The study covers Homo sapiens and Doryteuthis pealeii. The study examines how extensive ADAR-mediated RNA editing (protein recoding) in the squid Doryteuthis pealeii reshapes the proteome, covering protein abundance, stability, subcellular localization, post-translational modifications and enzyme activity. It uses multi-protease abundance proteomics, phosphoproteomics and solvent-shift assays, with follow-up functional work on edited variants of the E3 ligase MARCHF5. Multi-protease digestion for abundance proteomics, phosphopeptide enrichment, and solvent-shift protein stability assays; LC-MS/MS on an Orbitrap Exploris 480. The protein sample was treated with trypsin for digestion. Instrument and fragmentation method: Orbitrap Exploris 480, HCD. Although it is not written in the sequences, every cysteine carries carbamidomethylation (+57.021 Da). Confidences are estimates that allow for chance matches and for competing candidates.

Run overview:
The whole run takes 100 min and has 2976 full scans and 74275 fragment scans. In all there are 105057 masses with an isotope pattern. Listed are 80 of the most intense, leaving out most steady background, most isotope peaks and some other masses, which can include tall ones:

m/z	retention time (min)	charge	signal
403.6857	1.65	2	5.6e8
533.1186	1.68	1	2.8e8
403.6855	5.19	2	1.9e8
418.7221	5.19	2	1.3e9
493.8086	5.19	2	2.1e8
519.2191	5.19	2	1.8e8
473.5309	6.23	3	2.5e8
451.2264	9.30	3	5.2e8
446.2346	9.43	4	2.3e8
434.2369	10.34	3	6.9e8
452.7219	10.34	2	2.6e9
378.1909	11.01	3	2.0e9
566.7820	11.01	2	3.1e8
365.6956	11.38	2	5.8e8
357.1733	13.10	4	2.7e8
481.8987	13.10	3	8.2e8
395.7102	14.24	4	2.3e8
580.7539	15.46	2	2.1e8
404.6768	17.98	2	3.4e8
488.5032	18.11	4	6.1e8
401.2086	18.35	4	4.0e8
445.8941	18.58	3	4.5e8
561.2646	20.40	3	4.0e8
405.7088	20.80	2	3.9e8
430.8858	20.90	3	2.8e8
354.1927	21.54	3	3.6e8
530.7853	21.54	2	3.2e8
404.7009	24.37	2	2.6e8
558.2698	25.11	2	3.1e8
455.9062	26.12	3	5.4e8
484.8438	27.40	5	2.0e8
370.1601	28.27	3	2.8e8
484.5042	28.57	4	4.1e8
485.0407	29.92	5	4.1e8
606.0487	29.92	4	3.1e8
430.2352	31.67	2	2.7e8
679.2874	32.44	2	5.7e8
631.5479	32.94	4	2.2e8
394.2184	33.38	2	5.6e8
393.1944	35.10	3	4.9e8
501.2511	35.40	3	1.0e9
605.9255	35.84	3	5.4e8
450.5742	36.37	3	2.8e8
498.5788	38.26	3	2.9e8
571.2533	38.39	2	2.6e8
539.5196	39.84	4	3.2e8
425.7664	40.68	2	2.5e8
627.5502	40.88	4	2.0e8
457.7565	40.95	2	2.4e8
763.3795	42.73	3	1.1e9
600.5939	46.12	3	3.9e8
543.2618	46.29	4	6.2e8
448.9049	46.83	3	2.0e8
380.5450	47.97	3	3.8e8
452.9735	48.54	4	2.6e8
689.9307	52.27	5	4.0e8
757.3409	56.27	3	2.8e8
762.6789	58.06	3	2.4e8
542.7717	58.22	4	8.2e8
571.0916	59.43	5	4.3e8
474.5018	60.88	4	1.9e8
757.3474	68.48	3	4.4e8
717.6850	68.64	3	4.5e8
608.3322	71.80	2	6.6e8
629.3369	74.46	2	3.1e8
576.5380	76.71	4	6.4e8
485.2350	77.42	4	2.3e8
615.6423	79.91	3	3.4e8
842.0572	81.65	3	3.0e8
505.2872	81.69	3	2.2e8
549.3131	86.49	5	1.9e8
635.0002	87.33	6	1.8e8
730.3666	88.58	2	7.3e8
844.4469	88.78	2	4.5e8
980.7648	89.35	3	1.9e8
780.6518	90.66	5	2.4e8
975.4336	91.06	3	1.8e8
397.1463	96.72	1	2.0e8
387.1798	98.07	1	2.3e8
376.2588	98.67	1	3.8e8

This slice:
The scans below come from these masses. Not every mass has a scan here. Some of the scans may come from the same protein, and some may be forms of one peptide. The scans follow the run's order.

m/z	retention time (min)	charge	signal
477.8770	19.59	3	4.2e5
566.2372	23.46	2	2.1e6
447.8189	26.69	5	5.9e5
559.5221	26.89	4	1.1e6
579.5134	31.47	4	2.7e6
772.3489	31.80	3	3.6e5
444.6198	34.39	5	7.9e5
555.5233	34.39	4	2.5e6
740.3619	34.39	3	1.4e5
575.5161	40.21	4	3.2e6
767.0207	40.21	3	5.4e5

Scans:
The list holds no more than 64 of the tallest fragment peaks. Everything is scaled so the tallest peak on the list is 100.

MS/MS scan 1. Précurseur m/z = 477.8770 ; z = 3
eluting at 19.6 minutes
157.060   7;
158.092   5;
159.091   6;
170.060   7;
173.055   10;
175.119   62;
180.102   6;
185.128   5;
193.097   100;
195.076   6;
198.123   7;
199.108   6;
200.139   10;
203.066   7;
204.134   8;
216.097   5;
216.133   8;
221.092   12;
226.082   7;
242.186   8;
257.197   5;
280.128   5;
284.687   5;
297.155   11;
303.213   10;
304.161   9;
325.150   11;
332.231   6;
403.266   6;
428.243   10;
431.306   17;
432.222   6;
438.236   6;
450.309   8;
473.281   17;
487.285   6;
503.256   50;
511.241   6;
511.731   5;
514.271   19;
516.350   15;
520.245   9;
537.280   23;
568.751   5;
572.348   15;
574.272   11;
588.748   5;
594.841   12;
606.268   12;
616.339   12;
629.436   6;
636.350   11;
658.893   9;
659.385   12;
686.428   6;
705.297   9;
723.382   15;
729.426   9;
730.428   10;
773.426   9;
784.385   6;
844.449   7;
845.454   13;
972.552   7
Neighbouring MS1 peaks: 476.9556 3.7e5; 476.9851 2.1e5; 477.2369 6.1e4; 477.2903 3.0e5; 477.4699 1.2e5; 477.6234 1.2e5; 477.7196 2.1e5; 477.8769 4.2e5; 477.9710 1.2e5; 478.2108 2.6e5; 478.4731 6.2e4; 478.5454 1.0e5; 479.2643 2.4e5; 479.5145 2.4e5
Peptide matches: {"GYGDSDNSVSM[Oxidation]KR": "very high"}
Matched peaks: 175.119: y1 | 303.213: y2 | 537.280: y4 | 636.350: y5 | 723.382: y6 | 520.245: y9++ | 606.268: y11++ | 221.092: b2 | 158.092: y1-NH3 | 473.281: y4-CH4SO | 572.348: y5-CH4SO | 659.385: y6-CH4SO | 773.426: y7-CH4SO | 511.241: y9-H2O++ | 511.731: y9-NH3++ | 568.751: y10-H2O++ | 574.272: y11-CH4SO++ | 193.097: a2

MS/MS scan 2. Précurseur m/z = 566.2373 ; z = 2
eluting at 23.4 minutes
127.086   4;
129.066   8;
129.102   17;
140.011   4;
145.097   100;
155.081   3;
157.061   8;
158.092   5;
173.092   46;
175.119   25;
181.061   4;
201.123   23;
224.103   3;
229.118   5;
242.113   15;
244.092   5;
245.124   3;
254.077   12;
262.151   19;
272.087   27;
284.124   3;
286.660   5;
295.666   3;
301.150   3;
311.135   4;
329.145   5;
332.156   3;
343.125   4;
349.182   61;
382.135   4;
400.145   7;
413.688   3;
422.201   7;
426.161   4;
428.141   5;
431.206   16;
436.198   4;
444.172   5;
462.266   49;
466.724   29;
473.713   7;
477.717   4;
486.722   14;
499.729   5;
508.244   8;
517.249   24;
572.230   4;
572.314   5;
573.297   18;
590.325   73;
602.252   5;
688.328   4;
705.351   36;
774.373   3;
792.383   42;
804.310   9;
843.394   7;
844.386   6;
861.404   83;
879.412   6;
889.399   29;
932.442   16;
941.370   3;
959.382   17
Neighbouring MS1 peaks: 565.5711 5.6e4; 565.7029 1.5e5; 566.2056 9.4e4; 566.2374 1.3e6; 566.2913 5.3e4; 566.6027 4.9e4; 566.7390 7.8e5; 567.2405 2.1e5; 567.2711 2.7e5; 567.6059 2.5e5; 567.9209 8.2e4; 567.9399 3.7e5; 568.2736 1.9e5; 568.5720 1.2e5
Peptide matches: {"TAS[Phospho]SDQLSSR": "very high"}
Matched peaks: 175.119: y1 | 262.151: y2 | 349.182: y3 | 462.266: y4 | 590.325: y5 | 295.666: y5++ | 705.351: y6 | 792.383: y7 | 959.382: y8 | 173.092: b2 | 158.092: y1-NH3 | 245.124: y2-NH3 | 332.156: y3-NH3 | 572.314: y5-H2O | 573.297: y5-NH3 | 286.660: y5-H2O++ | 688.328: y6-NH3 | 774.373: y7-H2O | 861.404: y8-H3PO4 | 941.370: y8-H2O | 431.206: y8-H3PO4++ | 932.442: y9-H3PO4 | 466.724: y9-H3PO4++ | 155.081: b2-H2O | 242.113: b3-H3PO4 | 329.145: b4-H3PO4 | 444.172: b5-H3PO4 | 572.230: b6-H3PO4 | 145.097: a2 | 517.249: parent-H3PO4++ | 201.123: internal LS | 244.092: internal DQ

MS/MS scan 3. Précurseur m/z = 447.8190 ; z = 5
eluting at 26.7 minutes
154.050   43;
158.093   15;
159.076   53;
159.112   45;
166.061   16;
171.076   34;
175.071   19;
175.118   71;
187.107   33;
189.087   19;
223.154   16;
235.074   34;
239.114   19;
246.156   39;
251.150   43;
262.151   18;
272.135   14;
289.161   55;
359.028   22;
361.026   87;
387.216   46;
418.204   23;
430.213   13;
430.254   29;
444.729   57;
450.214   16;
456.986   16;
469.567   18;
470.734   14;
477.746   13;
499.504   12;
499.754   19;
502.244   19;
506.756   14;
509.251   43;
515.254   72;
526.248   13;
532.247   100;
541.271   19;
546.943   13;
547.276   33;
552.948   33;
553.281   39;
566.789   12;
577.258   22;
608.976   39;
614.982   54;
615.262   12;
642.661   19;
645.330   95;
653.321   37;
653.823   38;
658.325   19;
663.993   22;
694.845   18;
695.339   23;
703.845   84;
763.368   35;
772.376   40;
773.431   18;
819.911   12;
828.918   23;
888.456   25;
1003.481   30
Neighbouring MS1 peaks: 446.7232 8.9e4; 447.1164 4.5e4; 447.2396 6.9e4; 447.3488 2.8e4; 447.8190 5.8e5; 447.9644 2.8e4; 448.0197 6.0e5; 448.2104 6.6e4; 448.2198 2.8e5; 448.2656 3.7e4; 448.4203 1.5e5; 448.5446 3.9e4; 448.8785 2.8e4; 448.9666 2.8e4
Peptide matches: {"ASSM[Oxidation]SVLHTSSKDDKLNENR": "very high"}
Matched peaks: 175.118: y1 | 289.161: y2 | 418.204: y3 | 532.247: y4 | 645.330: y5 | 773.431: y6 | 387.216: y6++ | 888.456: y7 | 444.729: y7++ | 1003.481: y8 | 502.244: y8++ | 653.321: y11++ | 703.845: y12++ | 469.567: y12+++ | 772.376: y13++ | 515.254: y13+++ | 828.918: y14++ | 552.948: y14+++ | 614.982: y16+++ | 663.993: y17+++ | 159.076: b2 | 158.093: y1-NH3 | 272.135: y2-NH3 | 694.845: y12-H2O++ | 695.339: y12-NH3++ | 763.368: y13-H2O++ | 819.911: y14-H2O++ | 159.112: internal SV-CO | 171.076: internal TS-H2O | 175.071: internal SS | 187.107: internal SV | 189.087: internal TS | 223.154: internal LH-CO | 235.074: internal SM[Oxidation] | 239.114: internal HT | 251.150: internal LH | 553.281: y14+++ M+1 | 653.823: y11++ M+1

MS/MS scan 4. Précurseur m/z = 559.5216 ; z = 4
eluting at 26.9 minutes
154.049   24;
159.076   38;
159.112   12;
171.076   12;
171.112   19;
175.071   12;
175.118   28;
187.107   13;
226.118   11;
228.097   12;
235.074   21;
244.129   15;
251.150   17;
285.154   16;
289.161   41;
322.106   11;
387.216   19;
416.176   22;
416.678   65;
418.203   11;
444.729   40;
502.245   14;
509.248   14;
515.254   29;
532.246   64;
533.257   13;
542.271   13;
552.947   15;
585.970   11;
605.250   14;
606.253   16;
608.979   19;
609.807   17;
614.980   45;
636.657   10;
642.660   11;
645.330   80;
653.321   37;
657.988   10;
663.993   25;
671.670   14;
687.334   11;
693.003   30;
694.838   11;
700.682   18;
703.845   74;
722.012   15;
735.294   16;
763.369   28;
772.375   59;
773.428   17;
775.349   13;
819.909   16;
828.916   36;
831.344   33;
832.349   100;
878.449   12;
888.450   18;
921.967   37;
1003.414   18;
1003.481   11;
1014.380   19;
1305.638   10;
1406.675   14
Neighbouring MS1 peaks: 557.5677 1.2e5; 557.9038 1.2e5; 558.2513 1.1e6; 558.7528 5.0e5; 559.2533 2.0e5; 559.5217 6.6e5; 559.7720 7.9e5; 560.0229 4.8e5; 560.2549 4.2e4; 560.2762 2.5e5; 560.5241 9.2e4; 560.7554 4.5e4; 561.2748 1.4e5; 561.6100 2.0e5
The same neutral mass as scan 3, in a different charge state and at about the same time. Recurring here: that scan's y11++, y12++, y13++, y13+++, y14++, y14+++, y16+++ and y17+++.
Peptide matches: {"ASSM[Oxidation]SVLHTSSKDDKLNENR": "very high"}
Matched peaks: 175.118: y1 | 289.161: y2 | 418.203: y3 | 532.246: y4 | 645.330: y5 | 773.428: y6 | 387.216: y6++ | 888.450: y7 | 444.729: y7++ | 1003.481: y8 | 502.245: y8++ | 609.807: y10++ | 1305.638: y11 | 653.321: y11++ | 1406.675: y12 | 703.845: y12++ | 772.375: y13++ | 515.254: y13+++ | 828.916: y14++ | 552.947: y14+++ | 878.449: y15++ | 585.970: y15+++ | 921.967: y16++ | 614.980: y16+++ | 663.993: y17+++ | 693.003: y18+++ | 722.012: y19+++ | 159.076: b2 | 694.838: y12-H2O++ | 763.369: y13-H2O++ | 819.909: y14-H2O++ | 228.097: b3-H2O | 416.176: b5-CH4SO | 159.112: internal SV-CO | 175.071: internal SS | 187.107: internal SV | 235.074: internal SM[Oxidation] | 244.129: internal KD | 251.150: internal LH | 322.106: internal SSM[Oxidation]

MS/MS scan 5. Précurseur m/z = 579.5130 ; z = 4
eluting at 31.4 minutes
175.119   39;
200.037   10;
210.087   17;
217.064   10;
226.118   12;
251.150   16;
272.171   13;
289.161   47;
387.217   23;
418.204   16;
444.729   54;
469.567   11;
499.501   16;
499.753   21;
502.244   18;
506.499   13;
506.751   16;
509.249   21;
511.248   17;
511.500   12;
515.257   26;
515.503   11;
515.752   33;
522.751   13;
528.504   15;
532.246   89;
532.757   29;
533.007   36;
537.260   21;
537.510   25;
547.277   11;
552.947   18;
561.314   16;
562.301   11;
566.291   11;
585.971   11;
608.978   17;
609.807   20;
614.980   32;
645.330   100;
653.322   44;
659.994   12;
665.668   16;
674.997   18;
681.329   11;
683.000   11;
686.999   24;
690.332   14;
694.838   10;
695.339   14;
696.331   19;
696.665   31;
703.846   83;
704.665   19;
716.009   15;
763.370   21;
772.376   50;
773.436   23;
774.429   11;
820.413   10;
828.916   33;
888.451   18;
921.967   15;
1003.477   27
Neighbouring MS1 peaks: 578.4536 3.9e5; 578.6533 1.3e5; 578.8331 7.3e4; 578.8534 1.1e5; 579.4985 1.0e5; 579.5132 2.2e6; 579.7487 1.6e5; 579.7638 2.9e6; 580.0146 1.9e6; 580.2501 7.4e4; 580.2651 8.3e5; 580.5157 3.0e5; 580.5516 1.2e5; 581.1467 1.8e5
Compared with scan 3, this peptide measures about 79.96 Da heavier. The peaks in common include scan 3's y11++, y12++, y12+++, y13++, y13+++, y14++, y14+++ and y16+++.
Peptide matches: {"AS[Phospho]SM[Oxidation]SVLHTSSKDDKLNENR": "low", "ASS[Phospho]M[Oxidation]SVLHTSSKDDKLNENR": "very low", "ASSM[Oxidation]S[Phospho]VLHTSSKDDKLNENR": "very low"}
The fragments leave the site open.
Matched peaks for the leading candidate: 175.119: y1 | 289.161: y2 | 418.204: y3 | 532.246: y4 | 645.330: y5 | 387.217: y6++ | 888.451: y7 | 444.729: y7++ | 1003.477: y8 | 502.244: y8++ | 566.291: y9++ | 609.807: y10++ | 653.322: y11++ | 703.846: y12++ | 469.567: y12+++ | 772.376: y13++ | 515.257: y13+++ | 828.916: y14++ | 552.947: y14+++ | 585.971: y15+++ | 921.967: y16++ | 614.980: y16+++ | 694.838: y12-H2O++ | 695.339: y12-NH3++ | 763.370: y13-H2O++ | 251.150: internal LH

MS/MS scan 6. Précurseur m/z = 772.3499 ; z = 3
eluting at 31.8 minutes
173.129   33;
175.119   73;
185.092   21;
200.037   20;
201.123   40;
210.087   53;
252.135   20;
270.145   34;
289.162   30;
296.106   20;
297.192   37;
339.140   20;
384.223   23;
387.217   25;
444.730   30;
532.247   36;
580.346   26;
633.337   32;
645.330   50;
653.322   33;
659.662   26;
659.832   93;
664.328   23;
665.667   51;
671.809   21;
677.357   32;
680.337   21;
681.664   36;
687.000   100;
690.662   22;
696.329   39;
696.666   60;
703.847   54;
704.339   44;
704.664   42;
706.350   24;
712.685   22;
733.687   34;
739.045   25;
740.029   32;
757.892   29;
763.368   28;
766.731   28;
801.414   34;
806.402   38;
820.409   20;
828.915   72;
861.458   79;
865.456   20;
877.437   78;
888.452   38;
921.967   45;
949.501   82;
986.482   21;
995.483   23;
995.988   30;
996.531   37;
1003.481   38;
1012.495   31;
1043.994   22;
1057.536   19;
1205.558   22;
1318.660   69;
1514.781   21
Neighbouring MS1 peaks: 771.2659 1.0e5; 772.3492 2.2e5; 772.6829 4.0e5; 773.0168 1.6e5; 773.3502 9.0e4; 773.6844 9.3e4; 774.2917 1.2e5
Against scan 3, this peptide measures about 79.97 Da heavier. Shared peaks include scan 3's y5, y6++, y7, y7++, y8, y11++, y12++ and y14++.
Peptide matches: {"AS[Phospho]SM[Oxidation]SVLHTSSKDDKLNENR": "low", "ASS[Phospho]M[Oxidation]SVLHTSSKDDKLNENR": "very low"}
The fragments leave the site open.
Matched peaks for the leading candidate: 175.119: y1 | 289.162: y2 | 532.247: y4 | 645.330: y5 | 387.217: y6++ | 888.452: y7 | 444.730: y7++ | 1003.481: y8 | 653.322: y11++ | 703.847: y12++ | 828.915: y14++ | 921.967: y16++ | 995.483: y17++ | 763.368: y13-H2O++ | 820.409: y14-NH3++ | 986.482: y17-H2O++ | 995.988: y17++ M+1

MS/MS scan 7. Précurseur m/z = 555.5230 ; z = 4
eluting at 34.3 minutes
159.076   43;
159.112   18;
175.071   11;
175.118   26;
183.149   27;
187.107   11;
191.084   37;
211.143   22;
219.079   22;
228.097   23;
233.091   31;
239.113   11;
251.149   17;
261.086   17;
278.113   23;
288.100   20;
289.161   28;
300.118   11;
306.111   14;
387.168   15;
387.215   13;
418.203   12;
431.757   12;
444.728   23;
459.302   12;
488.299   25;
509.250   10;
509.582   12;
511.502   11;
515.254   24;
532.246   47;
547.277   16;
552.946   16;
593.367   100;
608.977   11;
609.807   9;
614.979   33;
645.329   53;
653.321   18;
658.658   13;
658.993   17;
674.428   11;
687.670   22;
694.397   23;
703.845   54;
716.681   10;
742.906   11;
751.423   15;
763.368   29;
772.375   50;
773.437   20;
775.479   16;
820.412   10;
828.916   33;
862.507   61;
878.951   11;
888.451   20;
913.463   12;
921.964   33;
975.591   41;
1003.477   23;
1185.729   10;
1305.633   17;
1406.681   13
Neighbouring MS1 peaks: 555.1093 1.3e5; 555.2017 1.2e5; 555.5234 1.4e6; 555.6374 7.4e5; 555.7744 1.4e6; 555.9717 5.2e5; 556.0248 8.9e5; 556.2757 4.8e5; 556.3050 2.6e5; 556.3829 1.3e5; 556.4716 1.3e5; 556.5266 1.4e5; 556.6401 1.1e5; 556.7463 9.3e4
Against scan 4, the neutral mass is about 15.99 Da lighter. The peaks in common include that scan's y12, y12++, y13++, y13+++, y14++, y14+++, y16++ and y16+++. Moved by the same mass, divided by the ion's charge: that scan's y17+++ to 658.658, y18+++ to 687.670, y19+++ to 716.681.
Peptide matches: {"ASSMSVLHTSSKDDKLNENR": "very high"}
Matched peaks: 175.118: y1 | 289.161: y2 | 418.203: y3 | 532.246: y4 | 645.329: y5 | 387.215: y6++ | 888.451: y7 | 444.728: y7++ | 1003.477: y8 | 609.807: y10++ | 1305.633: y11 | 653.321: y11++ | 1406.681: y12 | 703.845: y12++ | 772.375: y13++ | 515.254: y13+++ | 828.916: y14++ | 552.946: y14+++ | 921.964: y16++ | 614.979: y16+++ | 658.658: y17+++ | 687.670: y18+++ | 716.681: y19+++ | 159.076: b2 | 763.368: y13-H2O++ | 228.097: b3-H2O | 159.112: internal SV-CO | 175.071: internal SS | 187.107: internal SV | 191.084: internal SM-CO | 219.079: internal SM | 239.113: internal HT | 251.149: internal LH | 288.100: internal SSM-H2O | 306.111: internal SSM | 658.993: y17+++ M+1

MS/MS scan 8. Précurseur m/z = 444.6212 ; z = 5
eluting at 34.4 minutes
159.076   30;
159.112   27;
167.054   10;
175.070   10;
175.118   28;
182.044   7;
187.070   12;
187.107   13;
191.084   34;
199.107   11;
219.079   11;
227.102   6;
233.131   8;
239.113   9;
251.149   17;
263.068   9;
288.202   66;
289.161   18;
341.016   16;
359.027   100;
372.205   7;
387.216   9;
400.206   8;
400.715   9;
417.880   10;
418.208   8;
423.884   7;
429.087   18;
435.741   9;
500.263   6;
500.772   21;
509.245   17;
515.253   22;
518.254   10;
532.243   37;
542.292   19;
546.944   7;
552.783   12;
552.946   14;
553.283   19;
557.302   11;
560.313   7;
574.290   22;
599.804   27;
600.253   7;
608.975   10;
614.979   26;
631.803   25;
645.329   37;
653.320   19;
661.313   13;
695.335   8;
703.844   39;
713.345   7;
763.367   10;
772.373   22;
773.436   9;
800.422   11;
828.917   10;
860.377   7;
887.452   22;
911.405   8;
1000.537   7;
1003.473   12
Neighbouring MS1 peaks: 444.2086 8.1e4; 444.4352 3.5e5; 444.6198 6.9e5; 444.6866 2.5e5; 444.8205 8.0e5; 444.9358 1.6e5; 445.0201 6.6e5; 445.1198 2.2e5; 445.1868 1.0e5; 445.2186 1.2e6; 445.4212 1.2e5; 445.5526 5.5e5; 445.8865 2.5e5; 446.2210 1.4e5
The same neutral mass as scan 7, at another charge and at about the same time. The peaks in common include scan 7's y8, y11++, y12++, y13++, y13+++, y14++, y14+++ and y16+++.
Peptide matches: {"ASSMSVLHTSSKDDKLNENR": "very high"}
Matched peaks: 175.118: y1 | 289.161: y2 | 532.243: y4 | 645.329: y5 | 387.216: y6++ | 1003.473: y8 | 653.320: y11++ | 703.844: y12++ | 772.373: y13++ | 515.253: y13+++ | 828.917: y14++ | 552.946: y14+++ | 614.979: y16+++ | 159.076: b2 | 695.335: y12-NH3++ | 763.367: y13-H2O++ | 553.283: y14+++ M+1

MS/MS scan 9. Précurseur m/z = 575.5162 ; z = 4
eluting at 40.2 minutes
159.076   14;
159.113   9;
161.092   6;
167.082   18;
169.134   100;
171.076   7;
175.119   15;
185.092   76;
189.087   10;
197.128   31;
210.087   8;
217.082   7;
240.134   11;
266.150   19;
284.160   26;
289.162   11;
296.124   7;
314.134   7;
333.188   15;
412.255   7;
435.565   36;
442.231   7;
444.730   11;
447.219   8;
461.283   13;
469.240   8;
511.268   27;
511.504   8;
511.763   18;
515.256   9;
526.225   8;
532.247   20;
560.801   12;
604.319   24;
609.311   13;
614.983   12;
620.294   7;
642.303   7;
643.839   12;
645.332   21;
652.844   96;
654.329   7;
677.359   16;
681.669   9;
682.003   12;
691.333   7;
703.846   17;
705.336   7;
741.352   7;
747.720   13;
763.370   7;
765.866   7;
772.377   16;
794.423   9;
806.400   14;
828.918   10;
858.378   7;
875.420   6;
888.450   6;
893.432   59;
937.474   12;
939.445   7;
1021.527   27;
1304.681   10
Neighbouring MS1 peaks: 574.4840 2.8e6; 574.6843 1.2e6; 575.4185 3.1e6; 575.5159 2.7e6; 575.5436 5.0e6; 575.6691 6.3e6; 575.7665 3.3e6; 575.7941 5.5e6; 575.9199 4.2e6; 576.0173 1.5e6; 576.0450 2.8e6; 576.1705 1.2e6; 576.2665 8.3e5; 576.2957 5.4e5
Peptide matches: {"ASSMS[Phospho]VLHTSSKDDKLNENR": "low", "ASS[Phospho]MSVLHTSSKDDKLNENR": "low"}
The fragments leave the site open.
Matched peaks for the leading candidate: 175.119: y1 | 289.162: y2 | 532.247: y4 | 645.332: y5 | 888.450: y7 | 444.730: y7++ | 703.846: y12++ | 772.377: y13++ | 515.256: y13+++ | 828.918: y14++ | 159.076: b2 | 763.370: y13-H2O++

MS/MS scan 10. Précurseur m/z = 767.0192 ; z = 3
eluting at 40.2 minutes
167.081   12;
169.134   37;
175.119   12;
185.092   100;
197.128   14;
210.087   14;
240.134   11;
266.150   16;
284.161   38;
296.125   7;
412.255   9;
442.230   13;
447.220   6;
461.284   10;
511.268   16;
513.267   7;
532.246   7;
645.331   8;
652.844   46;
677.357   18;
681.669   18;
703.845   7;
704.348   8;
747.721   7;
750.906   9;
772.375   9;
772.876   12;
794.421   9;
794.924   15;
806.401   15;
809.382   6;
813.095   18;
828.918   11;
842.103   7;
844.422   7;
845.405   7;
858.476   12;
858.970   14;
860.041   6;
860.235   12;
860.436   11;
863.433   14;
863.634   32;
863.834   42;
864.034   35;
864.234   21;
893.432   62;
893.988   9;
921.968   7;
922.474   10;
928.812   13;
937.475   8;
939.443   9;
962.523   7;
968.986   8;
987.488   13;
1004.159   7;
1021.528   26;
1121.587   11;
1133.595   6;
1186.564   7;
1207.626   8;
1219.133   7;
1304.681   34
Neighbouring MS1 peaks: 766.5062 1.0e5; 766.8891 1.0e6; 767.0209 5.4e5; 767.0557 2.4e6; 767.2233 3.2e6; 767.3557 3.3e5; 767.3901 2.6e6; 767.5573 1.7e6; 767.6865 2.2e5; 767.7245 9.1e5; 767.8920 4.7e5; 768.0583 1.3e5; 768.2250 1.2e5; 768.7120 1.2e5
Relative to scan 8, the neutral mass is about 79.97 Da heavier. Shared peaks include that scan's y1, y4, y5, y12++, y13++ and y14++.
Peptide matches: {"AS[Phospho]SMSVLHTSSKDDKLNENR": "low", "ASS[Phospho]MSVLHTSSKDDKLNENR": "low"}
The fragments leave the site open.
Matched peaks for the leading candidate: 175.119: y1 | 532.246: y4 | 645.331: y5 | 703.845: y12++ | 772.375: y13++ | 828.918: y14++ | 921.968: y16++ | 987.488: y17++ | 704.348: y12++ M+1 | 772.876: y13++ M+1 | 922.474: y16++ M+1

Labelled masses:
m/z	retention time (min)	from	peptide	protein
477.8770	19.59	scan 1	GYGDSDNSVSM[Oxidation]KR	Isoform 4 of Kinesin light chain (P46825-4)
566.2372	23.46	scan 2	TAS[Phospho]SDQLSSR	Isoform 4 of Kinesin light chain (P46825-4)
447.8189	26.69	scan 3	ASSM[Oxidation]SVLHTSSKDDKLNENR	Isoform 4 of Kinesin light chain (P46825-4)
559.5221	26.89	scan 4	ASSM[Oxidation]SVLHTSSKDDKLNENR	Isoform 4 of Kinesin light chain (P46825-4)
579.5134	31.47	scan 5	AS[Phospho]SM[Oxidation]SVLHTSSKDDKLNENR (site uncertain)	Isoform 4 of Kinesin light chain (P46825-4)
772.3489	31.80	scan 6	AS[Phospho]SM[Oxidation]SVLHTSSKDDKLNENR (site uncertain)	Isoform 4 of Kinesin light chain (P46825-4)
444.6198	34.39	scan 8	ASSMSVLHTSSKDDKLNENR	Isoform 4 of Kinesin light chain (P46825-4)
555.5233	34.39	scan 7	ASSMSVLHTSSKDDKLNENR	Isoform 4 of Kinesin light chain (P46825-4)
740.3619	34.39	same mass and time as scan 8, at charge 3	ASSMSVLHTSSKDDKLNENR	Isoform 4 of Kinesin light chain (P46825-4)
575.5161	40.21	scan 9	ASSMS[Phospho]VLHTSSKDDKLNENR (site uncertain)	Isoform 4 of Kinesin light chain (P46825-4)
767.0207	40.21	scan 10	AS[Phospho]SMSVLHTSSKDDKLNENR (site uncertain)	Isoform 4 of Kinesin light chain (P46825-4)

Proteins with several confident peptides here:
- Scans 1, 2, 3, 4, 5, 6, 7, 8, 9 and 10: 3 peptides of Isoform 4 of Kinesin light chain (P46825-4, Doryteuthis pealeii). These scans cover residues 602-634 and 648-657 of its 659 residues.